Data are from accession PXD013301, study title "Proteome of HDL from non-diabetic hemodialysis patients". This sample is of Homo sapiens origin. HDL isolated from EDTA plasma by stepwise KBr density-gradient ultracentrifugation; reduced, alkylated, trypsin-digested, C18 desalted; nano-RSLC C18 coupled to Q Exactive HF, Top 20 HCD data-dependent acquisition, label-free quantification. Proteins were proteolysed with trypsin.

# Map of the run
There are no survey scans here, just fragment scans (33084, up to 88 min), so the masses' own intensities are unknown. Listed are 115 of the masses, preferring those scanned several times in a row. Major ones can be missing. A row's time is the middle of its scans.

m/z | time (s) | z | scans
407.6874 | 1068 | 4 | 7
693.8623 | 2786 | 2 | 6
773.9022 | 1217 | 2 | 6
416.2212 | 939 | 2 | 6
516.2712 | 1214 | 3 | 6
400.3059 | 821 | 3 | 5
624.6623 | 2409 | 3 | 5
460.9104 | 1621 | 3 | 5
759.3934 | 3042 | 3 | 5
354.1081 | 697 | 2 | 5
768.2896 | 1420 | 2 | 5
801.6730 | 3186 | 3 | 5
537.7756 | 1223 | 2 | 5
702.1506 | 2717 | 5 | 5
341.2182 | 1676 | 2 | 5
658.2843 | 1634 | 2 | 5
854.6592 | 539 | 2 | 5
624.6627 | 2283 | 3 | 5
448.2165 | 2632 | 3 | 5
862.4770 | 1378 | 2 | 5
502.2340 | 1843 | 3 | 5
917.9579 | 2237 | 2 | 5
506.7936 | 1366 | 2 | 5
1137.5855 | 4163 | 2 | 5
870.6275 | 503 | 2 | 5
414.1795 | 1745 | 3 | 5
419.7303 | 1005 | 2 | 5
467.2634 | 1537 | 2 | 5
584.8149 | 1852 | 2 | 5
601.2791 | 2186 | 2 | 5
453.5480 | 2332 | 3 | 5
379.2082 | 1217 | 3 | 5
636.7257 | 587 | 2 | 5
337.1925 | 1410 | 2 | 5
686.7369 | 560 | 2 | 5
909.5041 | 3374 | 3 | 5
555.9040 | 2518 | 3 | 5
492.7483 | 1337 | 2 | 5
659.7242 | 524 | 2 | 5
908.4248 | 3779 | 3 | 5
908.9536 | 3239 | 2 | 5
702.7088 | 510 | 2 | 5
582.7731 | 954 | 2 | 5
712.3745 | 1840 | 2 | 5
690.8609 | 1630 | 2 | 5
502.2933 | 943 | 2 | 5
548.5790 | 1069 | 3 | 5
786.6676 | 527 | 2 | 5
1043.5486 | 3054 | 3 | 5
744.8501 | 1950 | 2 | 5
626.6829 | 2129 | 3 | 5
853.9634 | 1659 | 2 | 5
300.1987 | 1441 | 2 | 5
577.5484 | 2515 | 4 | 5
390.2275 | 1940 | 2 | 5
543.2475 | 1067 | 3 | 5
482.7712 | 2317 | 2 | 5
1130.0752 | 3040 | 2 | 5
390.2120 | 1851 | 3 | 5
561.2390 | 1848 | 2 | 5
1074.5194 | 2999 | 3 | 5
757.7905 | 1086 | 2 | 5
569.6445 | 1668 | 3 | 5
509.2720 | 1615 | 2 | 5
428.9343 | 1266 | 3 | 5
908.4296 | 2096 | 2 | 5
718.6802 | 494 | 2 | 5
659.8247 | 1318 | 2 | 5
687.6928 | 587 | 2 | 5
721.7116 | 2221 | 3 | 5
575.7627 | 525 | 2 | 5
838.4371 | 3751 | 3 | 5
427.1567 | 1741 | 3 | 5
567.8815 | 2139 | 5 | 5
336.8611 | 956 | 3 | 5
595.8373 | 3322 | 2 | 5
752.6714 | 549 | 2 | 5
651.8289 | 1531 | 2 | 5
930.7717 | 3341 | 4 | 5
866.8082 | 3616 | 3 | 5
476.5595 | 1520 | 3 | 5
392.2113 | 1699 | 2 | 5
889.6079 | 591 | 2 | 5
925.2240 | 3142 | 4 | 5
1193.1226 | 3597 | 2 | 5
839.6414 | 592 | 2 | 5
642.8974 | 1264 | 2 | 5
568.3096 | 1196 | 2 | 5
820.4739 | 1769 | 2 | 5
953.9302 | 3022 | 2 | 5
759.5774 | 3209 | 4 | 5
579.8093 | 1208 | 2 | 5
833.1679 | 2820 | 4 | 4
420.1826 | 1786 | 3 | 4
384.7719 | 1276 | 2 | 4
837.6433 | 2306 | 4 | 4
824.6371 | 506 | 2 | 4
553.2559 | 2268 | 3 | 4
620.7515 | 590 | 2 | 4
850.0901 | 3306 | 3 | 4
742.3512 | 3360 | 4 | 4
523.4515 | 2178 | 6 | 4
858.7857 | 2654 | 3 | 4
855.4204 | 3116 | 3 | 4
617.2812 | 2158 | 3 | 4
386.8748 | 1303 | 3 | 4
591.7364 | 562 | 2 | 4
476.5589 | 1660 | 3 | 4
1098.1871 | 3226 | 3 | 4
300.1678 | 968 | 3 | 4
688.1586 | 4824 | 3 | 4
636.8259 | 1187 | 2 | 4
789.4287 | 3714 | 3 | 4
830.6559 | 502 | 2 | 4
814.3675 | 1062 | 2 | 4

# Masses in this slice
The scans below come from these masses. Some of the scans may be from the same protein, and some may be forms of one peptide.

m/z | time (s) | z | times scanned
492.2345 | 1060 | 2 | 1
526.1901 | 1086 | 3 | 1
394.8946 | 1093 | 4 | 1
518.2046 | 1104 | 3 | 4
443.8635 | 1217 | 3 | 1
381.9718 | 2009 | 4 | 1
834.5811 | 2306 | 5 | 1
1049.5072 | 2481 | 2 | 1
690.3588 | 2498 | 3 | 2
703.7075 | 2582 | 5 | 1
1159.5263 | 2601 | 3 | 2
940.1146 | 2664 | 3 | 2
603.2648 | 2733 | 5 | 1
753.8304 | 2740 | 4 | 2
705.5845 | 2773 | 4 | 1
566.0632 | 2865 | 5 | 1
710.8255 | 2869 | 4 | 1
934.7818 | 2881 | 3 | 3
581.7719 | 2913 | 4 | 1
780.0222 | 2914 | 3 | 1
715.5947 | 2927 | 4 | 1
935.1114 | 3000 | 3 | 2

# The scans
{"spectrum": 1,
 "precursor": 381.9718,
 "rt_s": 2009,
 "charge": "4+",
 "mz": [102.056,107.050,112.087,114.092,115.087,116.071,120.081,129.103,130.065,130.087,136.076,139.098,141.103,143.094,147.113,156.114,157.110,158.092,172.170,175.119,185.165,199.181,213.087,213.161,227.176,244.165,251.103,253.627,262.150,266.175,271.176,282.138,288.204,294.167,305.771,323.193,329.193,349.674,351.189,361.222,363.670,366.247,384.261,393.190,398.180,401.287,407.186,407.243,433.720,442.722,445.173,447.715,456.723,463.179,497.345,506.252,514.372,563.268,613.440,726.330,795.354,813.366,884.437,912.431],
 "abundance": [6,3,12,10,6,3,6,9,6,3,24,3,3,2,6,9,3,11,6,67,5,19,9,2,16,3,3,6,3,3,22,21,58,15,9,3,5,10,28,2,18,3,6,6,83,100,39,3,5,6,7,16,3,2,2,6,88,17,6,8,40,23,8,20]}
Ranked matches:
#1 [Carbamidomethyl]-RHPDYSVVLLLR 40%
#2 RH[Carbamidomethyl]PDYSVVLLLR 30%
#3 RHPD[Carbamidomethyl]YSVVLLLR 5%
Peak identities (first sequence):
  112.087 immonium R-17
  136.076 immonium Y
  157.110 y1-18
  158.092 y1-17
  175.119 y1
  185.165 int. VL-28
  199.181 int. LL-28
  213.087 int. PD
  213.161 int. VL
  227.176 int. LL
  251.103 int. YS
  271.176 y2-17
  282.138 b4^2
  288.204 y2
  323.193 a2
  351.189 b2
  363.670 b5^2
  384.261 y3-17
  398.180 b6-18^2
  401.287 y3
  407.186 b6^2
  447.715 b7-18^2
  456.723 b7^2
  463.179 int. PDYS
  497.345 y4-17
  506.252 b8^2
  514.372 y4
  563.268 b4
  613.440 y5
  726.330 b5
  795.354 b6-18
  813.366 b6
  884.437 a7
  912.431 b7

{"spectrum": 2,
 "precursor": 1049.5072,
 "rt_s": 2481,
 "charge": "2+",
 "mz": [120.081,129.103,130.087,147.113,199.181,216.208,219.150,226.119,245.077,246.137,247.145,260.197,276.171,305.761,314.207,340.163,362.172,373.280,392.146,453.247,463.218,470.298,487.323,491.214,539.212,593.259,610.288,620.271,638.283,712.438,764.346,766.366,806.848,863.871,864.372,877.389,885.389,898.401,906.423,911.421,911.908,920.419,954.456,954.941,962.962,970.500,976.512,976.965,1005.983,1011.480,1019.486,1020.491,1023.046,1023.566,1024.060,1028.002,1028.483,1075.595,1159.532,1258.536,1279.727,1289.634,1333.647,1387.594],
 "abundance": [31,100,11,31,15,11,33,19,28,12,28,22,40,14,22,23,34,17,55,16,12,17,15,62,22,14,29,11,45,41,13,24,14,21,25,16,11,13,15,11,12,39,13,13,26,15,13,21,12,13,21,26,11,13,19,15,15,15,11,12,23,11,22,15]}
Ranked matches:
#1 VFDEFKPLVEEPQNLIK + an iron(III) ion in place of three protons (+52.911 Da) (site open) 90%
Peak identities:
  120.081 immonium F
  129.103 y1-18
  130.087 y1-17
  147.113 y1
  219.150 a2
  247.145 b2
  260.197 y2
  340.163 int. PQN
  362.172 b3
  373.280 y3
  392.146 int. FDE
  453.247 int. PQNL
  463.218 a4
  470.298 y4-17
  487.323 y4
  491.214 b4
  539.212 int. FDEF
  610.288 a5
  620.271 b5-18
  638.283 b5
  712.438 y6
  976.512 b8
  1075.595 b9

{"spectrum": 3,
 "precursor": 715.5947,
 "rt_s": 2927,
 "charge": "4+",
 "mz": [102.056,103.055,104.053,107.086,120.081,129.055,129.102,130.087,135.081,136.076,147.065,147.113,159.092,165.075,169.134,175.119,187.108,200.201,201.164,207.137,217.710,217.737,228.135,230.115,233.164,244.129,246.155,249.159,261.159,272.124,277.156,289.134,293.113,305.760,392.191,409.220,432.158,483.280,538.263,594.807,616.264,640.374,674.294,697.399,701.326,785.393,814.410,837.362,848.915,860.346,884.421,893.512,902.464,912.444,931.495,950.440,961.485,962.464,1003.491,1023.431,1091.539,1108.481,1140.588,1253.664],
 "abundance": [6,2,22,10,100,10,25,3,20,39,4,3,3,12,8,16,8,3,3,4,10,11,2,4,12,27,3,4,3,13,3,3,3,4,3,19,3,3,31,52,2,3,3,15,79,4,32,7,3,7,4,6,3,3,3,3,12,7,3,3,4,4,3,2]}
Ranked matches:
#1 [Carbamidomethyl]-DVC[Carbamidomethyl]KNYAEAKDVFLGMFLYEYAR 70%
Peak identities:
  102.056 immonium E
  104.053 immonium M
  120.081 immonium F
  136.076 immonium Y
  175.119 y1
  233.164 int. FL-28
  244.129 a2
  246.155 y2
  249.159 int. LY-28
  261.159 int. FL
  272.124 b2
  277.156 int. LY
  289.134 int. C[Carbamidomethyl]K
  293.113 int. YE
  392.191 y3-17
  409.220 y3
  432.158 b3
  538.263 y4
  674.294 b5
  701.326 y5
  814.410 y6
  837.362 b6
  884.421 b15^2
  961.485 y7
  1003.491 y17-17^2
  1108.481 b9

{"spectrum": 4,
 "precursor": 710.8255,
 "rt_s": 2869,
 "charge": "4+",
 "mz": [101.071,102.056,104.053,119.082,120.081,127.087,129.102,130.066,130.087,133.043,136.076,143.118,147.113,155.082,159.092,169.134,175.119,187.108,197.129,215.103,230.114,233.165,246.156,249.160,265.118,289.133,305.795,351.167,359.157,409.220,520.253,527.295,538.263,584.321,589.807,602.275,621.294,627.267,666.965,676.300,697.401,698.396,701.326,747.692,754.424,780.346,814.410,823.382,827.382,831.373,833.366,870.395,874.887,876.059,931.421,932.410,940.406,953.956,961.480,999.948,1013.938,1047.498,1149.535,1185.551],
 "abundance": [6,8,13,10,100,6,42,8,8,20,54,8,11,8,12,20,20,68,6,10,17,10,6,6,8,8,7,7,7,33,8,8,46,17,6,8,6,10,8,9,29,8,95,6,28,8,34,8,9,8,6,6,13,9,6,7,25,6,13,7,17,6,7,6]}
Ranked matches:
#1 DVC[Carbamidomethyl]KNYAEAKDVFLGMFLYEYAR, carrying a potassium ion in place of a proton (+37.956 Da) at an undetermined site 90%
Peak identities:
  102.056 immonium E
  104.053 immonium M
  120.081 immonium F
  133.043 immonium C(cam)
  136.076 immonium Y
  175.119 y1
  187.108 a2
  215.103 b2
  246.156 y2
  289.133 int. C[Carbamidomethyl]K
  351.167 y5^2
  409.220 y3
  520.253 y4-18
  538.263 y4
  676.300 b17^3
  701.326 y5
  814.410 y6
  831.373 y13^2
  833.366 b7-18
  874.887 b15^2
  876.059 y21^3
  940.406 b16^2
  961.480 y7
  1013.938 b17^2
  1149.535 y9

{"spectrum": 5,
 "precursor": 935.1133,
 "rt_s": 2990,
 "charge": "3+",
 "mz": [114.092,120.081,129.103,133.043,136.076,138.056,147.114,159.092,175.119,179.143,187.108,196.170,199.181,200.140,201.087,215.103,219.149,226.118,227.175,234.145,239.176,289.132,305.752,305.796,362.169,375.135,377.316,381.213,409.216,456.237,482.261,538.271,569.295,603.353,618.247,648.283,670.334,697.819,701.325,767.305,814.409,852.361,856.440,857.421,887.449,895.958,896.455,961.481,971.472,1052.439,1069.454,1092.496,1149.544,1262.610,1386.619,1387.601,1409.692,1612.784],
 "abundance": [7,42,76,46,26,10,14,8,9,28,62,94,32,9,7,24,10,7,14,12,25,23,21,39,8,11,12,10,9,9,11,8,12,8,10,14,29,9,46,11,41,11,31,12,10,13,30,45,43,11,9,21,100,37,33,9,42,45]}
Relative to scan 4, the neutral mass is about 36.95 Da lighter. Shared peaks include scan 4's b2, y1, y3, y4, y5, y6, y7 and y9.
Ranked matches:
#1 DVC[Carbamidomethyl]KN[Deamidated]YAEAKDVFLGMFLYEYAR 95%
Peak identities:
  120.081 immonium F
  133.043 immonium C(cam)
  136.076 immonium Y
  175.119 y1
  187.108 a2
  215.103 b2
  362.169 int. DVF
  375.135 b3
  409.216 y3
  538.271 y4
  618.247 b5
  648.283 b11^2
  697.819 b12^2
  701.325 y5
  814.409 y6
  852.361 b7
  961.481 y7
  1052.439 b9
  1149.544 y9
  1262.610 y10
  1409.692 y11

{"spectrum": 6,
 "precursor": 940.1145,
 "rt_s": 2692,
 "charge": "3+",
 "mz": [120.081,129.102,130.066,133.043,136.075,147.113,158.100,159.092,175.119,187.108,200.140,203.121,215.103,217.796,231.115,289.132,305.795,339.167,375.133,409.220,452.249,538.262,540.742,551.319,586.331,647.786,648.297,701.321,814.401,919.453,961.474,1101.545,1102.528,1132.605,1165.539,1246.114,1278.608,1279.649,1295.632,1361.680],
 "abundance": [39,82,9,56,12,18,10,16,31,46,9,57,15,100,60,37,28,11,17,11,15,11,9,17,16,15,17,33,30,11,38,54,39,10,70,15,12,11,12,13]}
Compared with scan 5, the neutral mass is about 15.00 Da heavier. Recurring here: that scan's b2, b3, y1, y3, y4, y5, y6 and y7.
Ranked matches:
#1 DVC[Carbamidomethyl]KNYAEAKDVFLGM[Oxidation]FLYEYAR 99%
Peak identities:
  120.081 immonium F
  133.043 immonium C(cam)
  136.075 immonium Y
  175.119 y1
  187.108 a2
  215.103 b2
  375.133 b3
  409.220 y3
  538.262 y4
  647.786 b11^2
  701.321 y5
  814.401 y6
  961.474 y7
  1101.545 y18^2
  1165.539 y9
  1278.608 y10
  1361.680 y11-64

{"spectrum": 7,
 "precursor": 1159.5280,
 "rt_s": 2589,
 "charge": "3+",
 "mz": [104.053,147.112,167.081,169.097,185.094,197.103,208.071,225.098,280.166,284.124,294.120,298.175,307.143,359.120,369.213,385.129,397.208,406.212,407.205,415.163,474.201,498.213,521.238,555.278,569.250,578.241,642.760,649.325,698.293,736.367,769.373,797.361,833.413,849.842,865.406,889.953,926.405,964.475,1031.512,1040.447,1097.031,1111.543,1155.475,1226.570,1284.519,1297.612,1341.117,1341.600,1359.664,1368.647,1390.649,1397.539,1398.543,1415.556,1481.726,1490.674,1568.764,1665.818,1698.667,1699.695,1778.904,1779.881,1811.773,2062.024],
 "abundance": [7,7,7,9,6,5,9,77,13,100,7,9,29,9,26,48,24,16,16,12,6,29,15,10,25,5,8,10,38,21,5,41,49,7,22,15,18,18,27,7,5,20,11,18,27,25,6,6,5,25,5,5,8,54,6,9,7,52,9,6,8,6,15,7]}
Ranked matches:
#1 SHC[Carbamidomethyl]IAEVENDEMPADLPSLAADFVESKDVC[Carbamidomethyl]K 99%
Peak identities:
  104.053 immonium M
  147.112 y1
  169.097 int. PA
  197.103 a2
  225.098 b2
  280.166 int. LPS-18
  284.124 int. PAD
  298.175 int. LPS
  307.143 y2
  359.120 int. END
  369.213 int. PSLA
  385.129 b3
  397.208 int. PADL
  406.212 y3
  415.163 int. MPAD
  474.201 int. C[Carbamidomethyl]IAE
  498.213 b4
  521.238 y4
  555.278 int. PSLAAD
  569.250 b5
  578.241 b10^2
  642.760 b11^2
  698.293 b6
  736.367 y6
  797.361 b7
  833.413 y15^2
  849.842 b15^2
  865.406 y7
  889.953 y16^2
  926.405 b8
  964.475 y8
  1031.512 y19^2
  1040.447 b9
  1097.031 y20^2
  1111.543 y9
  1155.475 b10
  1226.570 y10
  1284.519 b11
  1297.612 y11
  1368.647 y12
  1397.539 b12-18
  1398.543 b12-17
  1415.556 b12
  1481.726 y13
  1568.764 y14
  1665.818 y15
  1698.667 b15
  1778.904 y16
  1811.773 b16
  2062.024 y19

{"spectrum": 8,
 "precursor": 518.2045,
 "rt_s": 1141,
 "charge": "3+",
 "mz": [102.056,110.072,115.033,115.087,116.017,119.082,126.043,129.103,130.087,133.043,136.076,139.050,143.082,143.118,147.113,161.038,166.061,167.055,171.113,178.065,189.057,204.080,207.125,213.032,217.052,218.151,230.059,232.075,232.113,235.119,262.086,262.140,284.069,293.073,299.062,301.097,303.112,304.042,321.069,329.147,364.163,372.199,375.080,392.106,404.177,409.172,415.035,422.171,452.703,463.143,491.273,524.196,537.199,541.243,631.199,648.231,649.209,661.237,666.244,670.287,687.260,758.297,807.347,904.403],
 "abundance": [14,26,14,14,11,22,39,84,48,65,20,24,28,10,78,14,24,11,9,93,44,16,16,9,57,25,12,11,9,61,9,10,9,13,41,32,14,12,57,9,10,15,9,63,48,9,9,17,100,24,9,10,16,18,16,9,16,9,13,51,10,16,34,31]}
Ranked matches:
#1 C[Carbamidomethyl]C[Carbamidomethyl]AAADPHEC[Carbamidomethyl]YAK 99%
Peak identities:
  102.056 immonium E
  110.072 immonium H
  115.087 int. AA-28
  129.103 y1-18
  130.087 y1-17
  133.043 a1
  136.076 immonium Y
  143.082 int. AA
  147.113 y1
  204.080 int. C[Carbamidomethyl]A-28
  207.125 int. PH-28
  218.151 y2
  232.075 int. C[Carbamidomethyl]A
  235.119 int. PH
  293.073 a2
  303.112 int. C[Carbamidomethyl]AA
  321.069 b2
  329.147 int. AAAD
  364.163 int. PHE
  392.106 b3
  404.177 y6^2
  452.703 y7^2
  463.143 b4
  524.196 int. PHEC[Carbamidomethyl]
  541.243 y4
  631.199 b6-18
  649.209 b6
  670.287 y5
  687.260 int. PHEC[Carbamidomethyl]Y
  758.297 int. PHEC[Carbamidomethyl]YA
  807.347 y6
  904.403 y7

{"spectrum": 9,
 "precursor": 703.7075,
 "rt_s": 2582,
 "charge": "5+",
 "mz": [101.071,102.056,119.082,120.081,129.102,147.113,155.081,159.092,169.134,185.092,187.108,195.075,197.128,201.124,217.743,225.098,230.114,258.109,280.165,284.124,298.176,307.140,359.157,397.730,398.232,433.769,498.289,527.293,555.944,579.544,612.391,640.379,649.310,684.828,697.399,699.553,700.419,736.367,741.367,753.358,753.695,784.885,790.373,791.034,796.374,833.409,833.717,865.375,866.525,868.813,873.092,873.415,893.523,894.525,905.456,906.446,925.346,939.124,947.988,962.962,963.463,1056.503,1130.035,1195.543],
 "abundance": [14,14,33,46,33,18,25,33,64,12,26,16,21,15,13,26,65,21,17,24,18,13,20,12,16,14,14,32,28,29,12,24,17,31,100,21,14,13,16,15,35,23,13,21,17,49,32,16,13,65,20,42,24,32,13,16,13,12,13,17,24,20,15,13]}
Ranked matches:
#1 SHC[Carbamidomethyl]IAEVENDEMPADLPSLAADFVESKDVC[Carbamidomethyl]K and a calcium ion in place of two protons (+37.947 Da), position not fixed by the fragments 40%
Peak identities:
  102.056 immonium E
  120.081 immonium F
  129.102 y1-18
  147.113 y1
  225.098 b2
  258.109 int. AAD
  280.165 int. LPS-18
  284.124 int. PAD
  298.176 int. LPS
  307.140 y2
  555.944 y15^3
  649.310 y11^2
  684.828 y12^2
  736.367 y6
  741.367 y13^2
  784.885 y14^2
  833.409 y15^2
  868.813 b15^2
  925.346 b16^2

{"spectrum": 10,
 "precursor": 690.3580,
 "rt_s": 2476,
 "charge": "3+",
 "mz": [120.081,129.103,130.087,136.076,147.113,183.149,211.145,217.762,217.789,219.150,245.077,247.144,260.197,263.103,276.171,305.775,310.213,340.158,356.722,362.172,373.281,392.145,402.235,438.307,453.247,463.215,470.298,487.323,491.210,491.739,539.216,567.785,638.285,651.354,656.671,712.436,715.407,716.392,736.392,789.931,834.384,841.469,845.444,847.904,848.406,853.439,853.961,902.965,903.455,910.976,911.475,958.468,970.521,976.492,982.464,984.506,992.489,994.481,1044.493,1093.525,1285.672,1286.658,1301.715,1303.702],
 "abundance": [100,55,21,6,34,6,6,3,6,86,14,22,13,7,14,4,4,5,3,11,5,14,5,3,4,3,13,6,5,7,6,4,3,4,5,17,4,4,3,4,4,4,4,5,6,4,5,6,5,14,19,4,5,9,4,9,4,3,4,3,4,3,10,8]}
Relative to scan 2, the neutral mass is about 28.95 Da lighter. Shared peaks include that scan's b3, b4, b5, y1, y2, y3, y4 and y6.
Ranked matches:
#1 VFDEFKPLVEEPQNLIK + an aluminium ion in place of three protons (+23.958 Da) (site open) 90%
Peak identities:
  120.081 immonium F
  129.103 y1-18
  130.087 y1-17
  147.113 y1
  183.149 int. PL-28
  211.145 int. PL
  219.150 a2
  245.077 int. DE
  247.144 b2
  260.197 y2
  263.103 int. FD
  276.171 int. FK
  310.213 int. PLV
  356.722 y6^2
  362.172 b3
  373.281 y3
  392.145 int. FDE
  438.307 int. KPLV
  453.247 int. PQNL
  463.215 int. PLVE[Cation:Al]
  470.298 y4-17
  487.323 y4
  491.210 b4
  539.216 int. FDEF
  638.285 b5
  712.436 y6
  716.392 y12^2
  789.931 y13^2
  845.444 y14-18^2
  902.965 y15-18^2
  903.455 y15-17^2
  976.492 y16-18^2
  994.481 y8
  1285.672 y11-18
  1286.658 y11-17

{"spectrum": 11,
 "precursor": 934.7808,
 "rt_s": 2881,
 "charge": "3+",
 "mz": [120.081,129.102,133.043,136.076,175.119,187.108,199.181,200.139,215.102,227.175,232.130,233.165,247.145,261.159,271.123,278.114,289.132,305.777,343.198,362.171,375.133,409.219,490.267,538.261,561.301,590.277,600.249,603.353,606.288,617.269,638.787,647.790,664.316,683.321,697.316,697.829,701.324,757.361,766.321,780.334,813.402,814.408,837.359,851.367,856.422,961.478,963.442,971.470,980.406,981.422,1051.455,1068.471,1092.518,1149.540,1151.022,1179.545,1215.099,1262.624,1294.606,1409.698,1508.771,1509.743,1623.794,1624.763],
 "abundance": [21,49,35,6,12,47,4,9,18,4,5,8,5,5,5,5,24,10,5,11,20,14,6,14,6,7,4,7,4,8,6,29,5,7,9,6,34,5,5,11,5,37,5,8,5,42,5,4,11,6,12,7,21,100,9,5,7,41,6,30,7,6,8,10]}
Compared with scan 5, this peptide measures about 1.00 Da lighter. Recurring here: scan 5's y3, y4, y5, y6, y7, y9, y10 and y11. Shifted by that mass, divided by the ion's charge: that scan's b7 to 851.367, b9 to 1051.455, b11^2 to 647.790.
Ranked matches:
#1 DVC[Carbamidomethyl]KNYAEAKDVFLGMFLYEYAR 99%
Peak identities:
  120.081 immonium F
  133.043 immonium C(cam)
  136.076 immonium Y
  175.119 y1
  187.108 a2
  200.139 int. AK
  215.102 b2
  233.165 int. FL-28
  247.145 int. VF
  261.159 int. FL
  278.114 int. NY
  289.132 int. C[Carbamidomethyl]K
  343.198 int. KDV
  362.171 int. DVF
  375.133 b3
  409.219 y3
  490.267 int. KDVF
  538.261 y4
  590.277 b10^2
  600.249 b5-17
  617.269 b5
  638.787 b11-18^2
  647.790 b11^2
  701.324 y5
  780.334 b6
  814.408 y6
  851.367 b7
  961.478 y7
  980.406 b8
  1051.455 b9
  1092.518 y8
  1149.540 y9
  1179.545 b10
  1262.624 y10
  1409.698 y11
  1508.771 y12
  1623.794 y13

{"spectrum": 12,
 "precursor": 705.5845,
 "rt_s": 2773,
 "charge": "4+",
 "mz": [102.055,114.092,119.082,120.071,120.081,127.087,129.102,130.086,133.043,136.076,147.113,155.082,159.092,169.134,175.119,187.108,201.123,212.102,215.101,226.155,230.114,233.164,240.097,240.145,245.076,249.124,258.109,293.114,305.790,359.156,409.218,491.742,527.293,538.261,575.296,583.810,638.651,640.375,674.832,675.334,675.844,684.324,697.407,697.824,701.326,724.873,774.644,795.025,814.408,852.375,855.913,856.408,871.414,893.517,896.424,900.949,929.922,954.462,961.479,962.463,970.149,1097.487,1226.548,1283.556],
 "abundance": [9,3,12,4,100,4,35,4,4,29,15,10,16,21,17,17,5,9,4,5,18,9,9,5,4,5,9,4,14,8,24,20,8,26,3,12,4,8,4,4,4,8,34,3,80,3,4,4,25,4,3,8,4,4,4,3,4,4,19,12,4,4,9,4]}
Relative to scan 6, the neutral mass is about 0.99 Da heavier. The peaks in common include scan 6's b2, y1, y3, y4, y5, y6 and y7.
Ranked matches:
#1 DVC[Carbamidomethyl]KN[Deamidated]YAEAKDVFLGM[Oxidation]FLYEYAR 70%
#2 DVC[Carbamidomethyl]KNYAEAKDVFLGM[Oxidation]FLYEYAR via the M+1 peak 5%
Peak identities (first sequence):
  102.055 immonium E
  120.081 immonium F
  133.043 immonium C(cam)
  136.076 immonium Y
  175.119 y1
  187.108 a2
  215.101 b2
  293.114 int. YE
  409.218 y3
  538.261 y4
  697.824 b12^2
  701.326 y5
  814.408 y6
  856.408 b15^2
  929.922 b16^2
  961.479 y7

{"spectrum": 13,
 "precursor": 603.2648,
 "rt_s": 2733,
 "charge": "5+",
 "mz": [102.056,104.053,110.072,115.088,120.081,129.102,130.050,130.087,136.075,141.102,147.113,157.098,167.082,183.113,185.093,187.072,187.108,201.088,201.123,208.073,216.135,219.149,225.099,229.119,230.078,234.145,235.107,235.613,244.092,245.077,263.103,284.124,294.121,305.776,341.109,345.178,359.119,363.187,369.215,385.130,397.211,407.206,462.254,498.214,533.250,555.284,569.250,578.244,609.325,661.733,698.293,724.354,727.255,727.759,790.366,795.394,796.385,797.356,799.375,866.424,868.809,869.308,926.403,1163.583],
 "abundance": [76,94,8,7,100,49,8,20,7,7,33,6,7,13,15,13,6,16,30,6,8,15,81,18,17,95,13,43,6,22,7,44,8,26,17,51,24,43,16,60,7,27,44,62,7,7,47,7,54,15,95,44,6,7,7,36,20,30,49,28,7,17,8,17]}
Against scan 7, the neutral mass is about 464.27 Da lighter. Shared peaks include that scan's b3, b4, b5, b6, b7, b8, b10^2 and y1.
Ranked matches:
#1 SHC[Carbamidomethyl]IAEVENDEMPADLPSLAADFVESK with a calcium ion in place of two protons (+37.947 Da) (unlocalised) 90%
Peak identities:
  102.056 immonium E
  104.053 immonium M
  110.072 immonium H
  120.081 immonium F
  129.102 y1-18
  130.087 y1-17
  147.113 y1
  157.098 int. PS-28
  167.082 int. PS-18
  183.113 int. SL-18
  185.093 int. PS
  187.072 int. AD
  201.088 int. AE
  201.123 int. SL
  216.135 y2-18
  225.099 b2
  229.119 int. EV
  230.078 int. ND
  234.145 y2
  235.107 int. DF-28
  244.092 int. EN
  263.103 int. DF
  284.124 int. PAD
  341.109 int. END-18
  345.178 y3-18
  359.119 int. END
  363.187 y3
  369.215 int. PSLA
  385.130 b3
  397.211 int. PADL
  462.254 y4
  498.214 b4
  569.250 b5
  578.244 b10^2
  609.325 y5
  661.733 b11^2
  698.293 b6
  724.354 y6
  727.255 b12^2
  727.759 b12^2 iso1
  795.394 y7
  797.356 b7
  866.424 y8
  868.809 b15^2
  926.403 b8
  1163.583 y11

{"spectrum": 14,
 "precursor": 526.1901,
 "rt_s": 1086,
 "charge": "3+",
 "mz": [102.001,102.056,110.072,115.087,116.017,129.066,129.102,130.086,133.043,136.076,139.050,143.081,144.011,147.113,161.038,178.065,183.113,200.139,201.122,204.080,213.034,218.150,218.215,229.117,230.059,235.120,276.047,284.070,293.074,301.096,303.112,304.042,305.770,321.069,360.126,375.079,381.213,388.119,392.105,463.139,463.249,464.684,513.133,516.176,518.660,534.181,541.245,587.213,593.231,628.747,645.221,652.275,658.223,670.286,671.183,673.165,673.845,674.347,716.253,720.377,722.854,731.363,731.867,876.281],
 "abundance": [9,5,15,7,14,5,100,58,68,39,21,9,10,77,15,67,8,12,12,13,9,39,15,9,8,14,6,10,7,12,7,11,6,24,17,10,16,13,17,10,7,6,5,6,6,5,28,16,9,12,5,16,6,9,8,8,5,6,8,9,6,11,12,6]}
Compared with scan 8, this peptide measures about 23.96 Da heavier. Recurring here: scan 8's b2, b3, b4, y1, y2, y4 and y5. Moved by the same mass: that scan's b6 to 673.165.
Ranked matches:
#1 C[Carbamidomethyl]C[Carbamidomethyl]AAADPHEC[Carbamidomethyl]YAK with an aluminium ion in place of three protons (+23.958 Da); the site is not settled 90%
Peak identities:
  102.056 immonium E
  110.072 immonium H
  115.087 int. AA-28
  129.102 y1-18
  130.086 y1-17
  133.043 a1
  136.076 immonium Y
  143.081 int. AA
  147.113 y1
  200.139 y2-18
  201.122 y2-17
  218.150 y2
  235.120 int. PH
  293.074 a2
  303.112 int. C[Carbamidomethyl]AA
  321.069 b2
  381.213 y3
  392.105 b3
  463.139 b4
  516.176 b5-18
  518.660 b9^2
  534.181 b5
  541.245 y4
  593.231 y10^2
  628.747 y11^2
  652.275 y5-18
  670.286 y5
  673.165 b6

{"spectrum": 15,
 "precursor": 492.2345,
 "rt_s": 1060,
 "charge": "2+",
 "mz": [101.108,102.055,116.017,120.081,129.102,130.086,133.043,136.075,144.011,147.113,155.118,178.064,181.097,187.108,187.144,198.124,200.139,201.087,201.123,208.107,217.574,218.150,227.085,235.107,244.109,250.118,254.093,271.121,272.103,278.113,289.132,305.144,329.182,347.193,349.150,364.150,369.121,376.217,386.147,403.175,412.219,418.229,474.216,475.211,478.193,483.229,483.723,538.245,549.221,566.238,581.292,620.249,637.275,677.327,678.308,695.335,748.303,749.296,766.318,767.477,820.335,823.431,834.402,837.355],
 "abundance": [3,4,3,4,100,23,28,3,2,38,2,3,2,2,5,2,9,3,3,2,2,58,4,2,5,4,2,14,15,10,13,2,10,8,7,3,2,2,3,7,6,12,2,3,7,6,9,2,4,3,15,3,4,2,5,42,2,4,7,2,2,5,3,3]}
Ranked matches:
#1 C[Carbamidomethyl]KNYAEAK 99%
Peak identities:
  101.108 immonium K
  102.055 immonium E
  129.102 y1-18
  130.086 y1-17
  133.043 a1
  136.075 immonium Y
  147.113 y1
  200.139 y2-18
  201.087 int. AE
  201.123 y2-17
  218.150 y2
  235.107 int. YA
  250.118 int. NY-28
  271.121 b2-18
  272.103 b2-17
  278.113 int. NY
  289.132 b2
  329.182 y3-18
  347.193 y3
  349.150 int. NYA
  364.150 int. YAE
  386.147 b3-17
  403.175 b3
  412.219 y7^2
  418.229 y4
  478.193 int. NYAE
  483.229 precursor-18^2
  483.723 precursor-17^2
  538.245 a4
  566.238 b4
  581.292 y5
  620.249 b5-17
  637.275 b5
  677.327 y6-18
  678.308 y6-17
  695.335 y6
  748.303 b6-18
  749.296 b6-17
  766.318 b6
  820.335 b7-17
  823.431 y7
  837.355 b7

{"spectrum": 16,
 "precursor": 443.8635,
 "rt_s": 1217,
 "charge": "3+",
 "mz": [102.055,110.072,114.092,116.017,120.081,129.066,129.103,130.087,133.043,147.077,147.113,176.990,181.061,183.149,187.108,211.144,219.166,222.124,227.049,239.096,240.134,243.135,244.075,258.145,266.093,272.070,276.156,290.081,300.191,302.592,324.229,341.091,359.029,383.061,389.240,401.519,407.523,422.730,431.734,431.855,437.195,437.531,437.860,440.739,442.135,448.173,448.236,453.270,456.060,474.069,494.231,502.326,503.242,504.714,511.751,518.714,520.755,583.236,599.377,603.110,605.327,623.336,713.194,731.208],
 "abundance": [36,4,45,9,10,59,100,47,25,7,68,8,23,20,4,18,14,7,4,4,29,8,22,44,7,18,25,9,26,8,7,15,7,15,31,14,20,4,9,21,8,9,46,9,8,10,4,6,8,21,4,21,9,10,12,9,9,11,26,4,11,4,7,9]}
Ranked matches:
#1 EC[Carbamidomethyl]C[Carbamidomethyl]EKPLLEK and an aluminium ion in place of three protons (+23.958 Da), position not fixed by the fragments 90%
Peak identities:
  102.055 a1
  129.103 y1-18
  130.087 y1-17
  133.043 immonium C(cam)
  147.113 y1
  183.149 int. PL-28
  211.144 int. PL
  243.135 int. LE
  258.145 y2-18
  272.070 b2-18
  276.156 y2
  290.081 b2
  300.191 y5^2
  324.229 int. PLL
  389.240 y3
  431.734 y7-18^2
  437.860 precursor-18^3
  440.739 y7^2
  442.135 int. C[Carbamidomethyl]E[Cation:Al]K
  453.270 int. PLLE
  456.060 int. C[Carbamidomethyl]C[Carbamidomethyl]E[Cation:Al]-18
  474.069 int. C[Carbamidomethyl]C[Carbamidomethyl]E[Cation:Al]
  502.326 y4
  511.751 y8-18^2
  518.714 b8-18^2
  520.755 y8^2
  583.236 b9-18^2
  599.377 y5
  603.110 b4
  713.194 b5-18
  731.208 b5

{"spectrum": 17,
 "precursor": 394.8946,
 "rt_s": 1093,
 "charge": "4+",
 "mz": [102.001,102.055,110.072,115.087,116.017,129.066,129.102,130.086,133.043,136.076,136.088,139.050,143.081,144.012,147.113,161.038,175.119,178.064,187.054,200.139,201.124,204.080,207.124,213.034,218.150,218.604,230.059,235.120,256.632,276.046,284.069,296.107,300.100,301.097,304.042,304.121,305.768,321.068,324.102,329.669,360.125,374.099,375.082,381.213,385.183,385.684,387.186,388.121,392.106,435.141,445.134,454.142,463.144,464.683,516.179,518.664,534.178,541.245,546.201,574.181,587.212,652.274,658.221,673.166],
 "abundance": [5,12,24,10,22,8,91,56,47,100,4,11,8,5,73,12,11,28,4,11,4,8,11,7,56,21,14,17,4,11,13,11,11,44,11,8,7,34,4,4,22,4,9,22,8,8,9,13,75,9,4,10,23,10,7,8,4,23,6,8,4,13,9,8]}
The same neutral mass as scan 14, at another charge and at about the same time. Shared peaks include that scan's b4, b5, b6, b9^2, y1, y2, y3 and y4.
Ranked matches:
#1 C[Carbamidomethyl]C[Carbamidomethyl]AAADPHEC[Carbamidomethyl]YAK with an aluminium ion in place of three protons (+23.958 Da) (unlocalised) 90%
Peak identities:
  102.055 immonium E
  110.072 immonium H
  115.087 int. AA-28
  129.102 y1-18
  130.086 y1-17
  133.043 a1
  136.076 immonium Y
  143.081 int. AA
  147.113 y1
  200.139 y2-18
  201.124 y2-17
  207.124 int. PH-28
  218.150 y2
  235.120 int. PH
  296.107 int. C[Carbamidomethyl]Y-28
  321.068 b2
  324.102 int. C[Carbamidomethyl]Y
  374.099 b3-18
  381.213 y3
  392.106 b3
  445.134 b4-18
  454.142 b8^2
  463.144 b4
  518.664 b9^2
  534.178 b5
  541.245 y4
  652.274 y5-18
  673.166 b6

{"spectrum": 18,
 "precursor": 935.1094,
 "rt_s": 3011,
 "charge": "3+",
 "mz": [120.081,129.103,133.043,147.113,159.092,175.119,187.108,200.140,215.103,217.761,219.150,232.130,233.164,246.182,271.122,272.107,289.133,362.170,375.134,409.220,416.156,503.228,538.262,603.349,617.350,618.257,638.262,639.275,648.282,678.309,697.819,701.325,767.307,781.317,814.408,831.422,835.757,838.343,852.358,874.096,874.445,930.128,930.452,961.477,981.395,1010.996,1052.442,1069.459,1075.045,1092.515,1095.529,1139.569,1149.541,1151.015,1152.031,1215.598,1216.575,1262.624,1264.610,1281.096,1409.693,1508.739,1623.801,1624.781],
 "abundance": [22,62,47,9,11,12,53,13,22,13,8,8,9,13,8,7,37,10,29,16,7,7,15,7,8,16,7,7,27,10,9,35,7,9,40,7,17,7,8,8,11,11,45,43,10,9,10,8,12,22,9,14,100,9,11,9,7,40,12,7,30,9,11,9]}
The same precursor as scan 5 and at about the same time. Shared peaks include scan 5's y3, y4, y5, y6, y7, y9, y10 and y11.
Ranked matches:
#1 DVC[Carbamidomethyl]KN[Deamidated]YAEAKDVFLGMFLYEYAR 99%
Peak identities:
  120.081 immonium F
  133.043 immonium C(cam)
  175.119 y1
  187.108 a2
  200.140 int. AK
  215.103 b2
  289.133 int. C[Carbamidomethyl]K
  362.170 int. DVF
  375.134 b3
  409.220 y3
  503.228 b4
  538.262 y4
  618.257 b5
  639.275 b11-18^2
  648.282 b11^2
  697.819 b12^2
  701.325 y5
  781.317 b6
  814.408 y6
  852.358 b7
  961.477 y7
  981.395 b8
  1052.442 b9
  1092.515 y8
  1149.541 y9
  1262.624 y10
  1409.693 y11
  1623.801 y13

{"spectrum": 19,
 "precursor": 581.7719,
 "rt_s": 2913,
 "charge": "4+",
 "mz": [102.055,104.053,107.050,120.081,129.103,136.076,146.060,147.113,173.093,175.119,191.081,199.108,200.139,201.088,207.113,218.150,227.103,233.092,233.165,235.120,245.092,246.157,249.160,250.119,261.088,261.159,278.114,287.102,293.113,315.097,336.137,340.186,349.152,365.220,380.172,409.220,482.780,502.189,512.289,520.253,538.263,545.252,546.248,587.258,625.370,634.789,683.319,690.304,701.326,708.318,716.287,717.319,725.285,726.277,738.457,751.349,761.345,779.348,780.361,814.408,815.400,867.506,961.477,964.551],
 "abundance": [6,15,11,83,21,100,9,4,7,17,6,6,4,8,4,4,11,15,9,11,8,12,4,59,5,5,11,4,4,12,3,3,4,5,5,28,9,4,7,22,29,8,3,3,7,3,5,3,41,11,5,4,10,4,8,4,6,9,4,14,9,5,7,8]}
Ranked matches: none found

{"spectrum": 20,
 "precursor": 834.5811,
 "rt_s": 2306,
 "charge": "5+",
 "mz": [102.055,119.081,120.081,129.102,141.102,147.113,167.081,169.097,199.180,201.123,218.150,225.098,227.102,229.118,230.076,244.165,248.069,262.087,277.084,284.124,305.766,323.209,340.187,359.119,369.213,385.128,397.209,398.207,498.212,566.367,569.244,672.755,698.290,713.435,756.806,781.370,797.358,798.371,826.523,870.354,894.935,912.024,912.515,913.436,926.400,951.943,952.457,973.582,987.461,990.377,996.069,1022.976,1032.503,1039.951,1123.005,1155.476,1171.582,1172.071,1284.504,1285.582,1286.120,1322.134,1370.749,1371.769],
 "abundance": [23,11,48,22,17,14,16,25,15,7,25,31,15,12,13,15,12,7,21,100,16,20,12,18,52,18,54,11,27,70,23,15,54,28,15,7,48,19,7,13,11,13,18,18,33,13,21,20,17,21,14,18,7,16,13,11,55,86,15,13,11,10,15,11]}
Relative to scan 7, the neutral mass is about 692.31 Da heavier. Shared peaks include that scan's b4, b5, b6, b7, b8, b10, b11 and y1.
Ranked matches:
#1 SHC[Carbamidomethyl]IAEVENDEM[Oxidation]PADLPSLAADFVESKDVC[Carbamidomethyl]KNYAEAK 90%
Peak identities:
  102.055 immonium E
  120.081 immonium F
  129.102 y1-18
  147.113 y1
  201.123 y2-17
  218.150 y2
  225.098 b2
  284.124 int. PAD
  359.119 int. END
  369.213 int. PSLA
  385.128 b3
  397.209 int. PADL
  498.212 b4
  569.244 b5
  698.290 b6
  781.370 y21^3
  797.358 b7
  913.436 y25^3
  926.400 b8
  951.943 y16^2
  987.461 y17^2
  1022.976 y18^2
  1155.476 b10
  1171.582 y21^2
  1284.504 b11
Probable co-eluting peptide: SC[Carbamidomethyl]DKTHTC[Carbamidomethyl]PPC[Carbamidomethyl]PAPELLGGPSVFLFPPKPK, 4+, precursor 834.42. Ions: y2 244.165, b2 248.069, y5 566.367, y6 713.435, y8 973.582, b8 990.377

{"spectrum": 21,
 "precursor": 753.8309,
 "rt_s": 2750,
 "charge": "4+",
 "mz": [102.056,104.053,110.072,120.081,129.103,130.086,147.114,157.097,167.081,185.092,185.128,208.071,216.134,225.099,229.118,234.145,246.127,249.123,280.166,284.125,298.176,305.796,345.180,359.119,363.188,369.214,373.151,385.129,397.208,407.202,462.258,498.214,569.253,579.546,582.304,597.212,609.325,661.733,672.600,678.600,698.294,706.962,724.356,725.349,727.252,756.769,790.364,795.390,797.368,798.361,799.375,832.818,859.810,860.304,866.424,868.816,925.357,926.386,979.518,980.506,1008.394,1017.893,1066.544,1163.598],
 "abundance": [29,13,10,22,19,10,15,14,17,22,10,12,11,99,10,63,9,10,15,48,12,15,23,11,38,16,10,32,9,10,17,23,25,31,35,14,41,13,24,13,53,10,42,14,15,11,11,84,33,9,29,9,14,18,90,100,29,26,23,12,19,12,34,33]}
Same neutral mass as scan 13, at another charge and at about the same time. A modification may sit on another residue here, which would move the fragments between the two sites. The peaks in common include scan 13's y2, y3, y4, y5, y6, y7, y8 and y11.
Ranked matches:
#1 SHC[Carbamidomethyl]IAEVENDEMPADLPSLAADFVESK with a potassium ion in place of a proton (+37.956 Da) (unlocalised) 90%
Peak identities:
  102.056 immonium E
  104.053 immonium M
  110.072 immonium H
  120.081 immonium F
  129.103 y1-18
  130.086 y1-17
  147.114 y1
  157.097 int. PS-28
  167.081 int. PS-18
  185.092 int. PS
  185.128 int. IA
  216.134 y2-18
  225.099 b2
  229.118 int. EV
  234.145 y2
  280.166 int. LPS-18
  284.125 int. PAD
  298.176 int. LPS
  345.180 y3-18
  359.119 int. END
  363.188 y3
  369.214 int. PSLA
  385.129 b3
  397.208 int. PADL
  462.258 y4
  498.214 b4
  569.253 b5
  582.304 y11^2
  609.325 y5
  661.733 b11^2
  698.294 b6
  724.356 y6
  727.252 b12^2
  795.390 y7
  797.368 b7
  859.810 b15-18^2
  860.304 b15-17^2
  866.424 y8
  868.816 b15^2
  925.357 b16^2
  979.518 y9
  1008.394 b18-18^2
  1066.544 y10
  1163.598 y11

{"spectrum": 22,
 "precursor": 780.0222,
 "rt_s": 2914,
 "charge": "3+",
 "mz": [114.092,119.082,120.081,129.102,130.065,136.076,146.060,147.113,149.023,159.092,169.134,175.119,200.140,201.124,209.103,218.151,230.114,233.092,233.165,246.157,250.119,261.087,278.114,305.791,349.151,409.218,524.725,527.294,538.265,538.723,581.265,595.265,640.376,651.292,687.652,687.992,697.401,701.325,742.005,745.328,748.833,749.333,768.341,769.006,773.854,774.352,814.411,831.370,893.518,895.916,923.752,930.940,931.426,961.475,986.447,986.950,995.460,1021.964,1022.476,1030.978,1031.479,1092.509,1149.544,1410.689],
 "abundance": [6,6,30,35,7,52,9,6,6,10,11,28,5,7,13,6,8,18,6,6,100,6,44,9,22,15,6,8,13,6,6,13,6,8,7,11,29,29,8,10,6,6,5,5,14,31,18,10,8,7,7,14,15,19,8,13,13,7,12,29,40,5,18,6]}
Relative to scan 11, the neutral mass is about 464.28 Da lighter. Recurring here: scan 11's y1, y3, y4, y5, y6, y7, y8 and y9.
Ranked matches:
#1 NYAEAKDVFLGMFLYEYAR + a calcium ion in place of two protons (+37.947 Da) (site open) 90%
Peak identities:
  120.081 immonium F
  136.076 immonium Y
  175.119 y1
  200.140 int. AK
  246.157 y2
  250.119 a2
  261.087 b2-17
  278.114 b2
  349.151 b3
  409.218 y3
  538.265 y4
  538.723 b9^2
  595.265 b10^2
  687.652 y17^3
  687.992 y17^3 iso1
  701.325 y5
  742.005 y18^3
  774.352 precursor-17^3
  814.411 y6
  831.370 y13^2
  930.940 y15^2
  961.475 y7
  986.447 y16-18^2
  986.950 y16-17^2
  995.460 y16^2
  1021.964 y17-18^2
  1022.476 y17-17^2
  1030.978 y17^2
  1031.479 y17^2 iso1
  1092.509 y8
  1149.544 y9

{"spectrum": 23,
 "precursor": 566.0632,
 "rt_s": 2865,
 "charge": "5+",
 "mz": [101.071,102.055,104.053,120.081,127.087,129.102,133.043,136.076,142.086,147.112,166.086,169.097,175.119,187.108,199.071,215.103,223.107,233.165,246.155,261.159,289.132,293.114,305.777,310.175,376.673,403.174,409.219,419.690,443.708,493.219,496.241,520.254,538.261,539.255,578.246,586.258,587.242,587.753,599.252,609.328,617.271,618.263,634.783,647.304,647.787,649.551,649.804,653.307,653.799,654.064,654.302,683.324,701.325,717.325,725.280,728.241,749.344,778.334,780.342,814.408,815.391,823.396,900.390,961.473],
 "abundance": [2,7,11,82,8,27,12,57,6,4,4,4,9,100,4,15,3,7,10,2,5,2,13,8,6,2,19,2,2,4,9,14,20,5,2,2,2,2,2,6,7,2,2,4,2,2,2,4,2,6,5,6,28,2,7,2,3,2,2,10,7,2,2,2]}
Relative to scan 11, the neutral mass is about 23.96 Da heavier. Recurring here: scan 11's b2, b5, b6, b11^2, y1 and y3. Moved by the same mass: that scan's y5 to 725.280.
Ranked matches:
#1 DVC[Carbamidomethyl]KNYAEAKDVFLGMFLYEYAR and an aluminium ion in place of three protons (+23.958 Da), position not fixed by the fragments 90%
Peak identities:
  102.055 immonium E
  104.053 immonium M
  120.081 immonium F
  133.043 immonium C(cam)
  136.076 immonium Y
  175.119 y1
  187.108 a2
  215.103 b2
  233.165 int. FL-28
  246.155 y2
  261.159 int. FL
  289.132 int. C[Carbamidomethyl]K
  403.174 int. C[Carbamidomethyl]KN
  409.219 y3
  419.690 y6^2
  493.219 y7^2
  578.246 y9-18^2
  587.242 y9^2
  599.252 b5-18
  617.271 b5
  634.783 y10-18^2
  647.787 b11^2
  717.325 y11^2
  725.280 y5
  780.342 b6

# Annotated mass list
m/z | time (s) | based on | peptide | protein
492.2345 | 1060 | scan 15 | C[Carbamidomethyl]KNYAEAK | ALB
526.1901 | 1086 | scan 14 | C[Carbamidomethyl]C[Carbamidomethyl]AAADPHEC[Carbamidomethyl]YAK + an aluminium ion in place of three protons (+23.958 Da) (site open) | ALB
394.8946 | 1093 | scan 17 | C[Carbamidomethyl]C[Carbamidomethyl]AAADPHEC[Carbamidomethyl]YAK + an aluminium ion in place of three protons (+23.958 Da) (site open) | ALB
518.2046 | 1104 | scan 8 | C[Carbamidomethyl]C[Carbamidomethyl]AAADPHEC[Carbamidomethyl]YAK | ALB
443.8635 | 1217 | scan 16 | EC[Carbamidomethyl]C[Carbamidomethyl]EKPLLEK with an aluminium ion in place of three protons (+23.958 Da); the site is not settled | ALB
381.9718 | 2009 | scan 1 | [Carbamidomethyl]-RHPDYSVVLLLR (only a guess) | ALB, if the peptide is right
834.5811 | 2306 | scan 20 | SHC[Carbamidomethyl]IAEVENDEM[Oxidation]PADLPSLAADFVESKDVC[Carbamidomethyl]KNYAEAK | ALB
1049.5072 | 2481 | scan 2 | VFDEFKPLVEEPQNLIK and an iron(III) ion in place of three protons (+52.911 Da), position not fixed by the fragments | ALB
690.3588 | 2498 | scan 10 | VFDEFKPLVEEPQNLIK with an aluminium ion in place of three protons (+23.958 Da) (unlocalised) | ALB
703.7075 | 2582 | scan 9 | SHC[Carbamidomethyl]IAEVENDEMPADLPSLAADFVESKDVC[Carbamidomethyl]K and a calcium ion in place of two protons (+37.947 Da), position not fixed by the fragments (only a guess) | ALB, if the peptide is right
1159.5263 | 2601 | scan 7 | SHC[Carbamidomethyl]IAEVENDEMPADLPSLAADFVESKDVC[Carbamidomethyl]K | ALB
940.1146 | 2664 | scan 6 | DVC[Carbamidomethyl]KNYAEAKDVFLGM[Oxidation]FLYEYAR | ALB
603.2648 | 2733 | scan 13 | SHC[Carbamidomethyl]IAEVENDEMPADLPSLAADFVESK and a calcium ion in place of two protons (+37.947 Da), position not fixed by the fragments | ALB
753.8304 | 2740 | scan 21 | SHC[Carbamidomethyl]IAEVENDEMPADLPSLAADFVESK with a potassium ion in place of a proton (+37.956 Da); the site is not settled | ALB
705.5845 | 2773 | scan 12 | DVC[Carbamidomethyl]KN[Deamidated]YAEAKDVFLGM[Oxidation]FLYEYAR (uncertain) | ALB, if the peptide is right
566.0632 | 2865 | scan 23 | DVC[Carbamidomethyl]KNYAEAKDVFLGMFLYEYAR plus an aluminium ion in place of three protons (+23.958 Da), site not determined | ALB
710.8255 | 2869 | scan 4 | DVC[Carbamidomethyl]KNYAEAKDVFLGMFLYEYAR and a potassium ion in place of a proton (+37.956 Da), position not fixed by the fragments | ALB
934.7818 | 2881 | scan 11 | DVC[Carbamidomethyl]KNYAEAKDVFLGMFLYEYAR | ALB
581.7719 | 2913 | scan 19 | not assigned | -
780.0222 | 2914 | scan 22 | NYAEAKDVFLGMFLYEYAR and a calcium ion in place of two protons (+37.947 Da), position not fixed by the fragments | ALB
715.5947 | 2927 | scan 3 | [Carbamidomethyl]-DVC[Carbamidomethyl]KNYAEAKDVFLGMFLYEYAR (uncertain) | ALB, if the peptide is right
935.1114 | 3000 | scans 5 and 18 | DVC[Carbamidomethyl]KN[Deamidated]YAEAKDVFLGMFLYEYAR | ALB

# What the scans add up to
- Scans 2, 4, 5, 6, 7, 8, 10, 11, 13, 14, 15, 16, 17, 18, 20, 21, 22 and 23: 9 peptides of Albumin (ALB, P02768). These scans cover residues 301-360 and 384-413 of its 609 residues. Scans 1, 3, 9 and 12 may belong here too.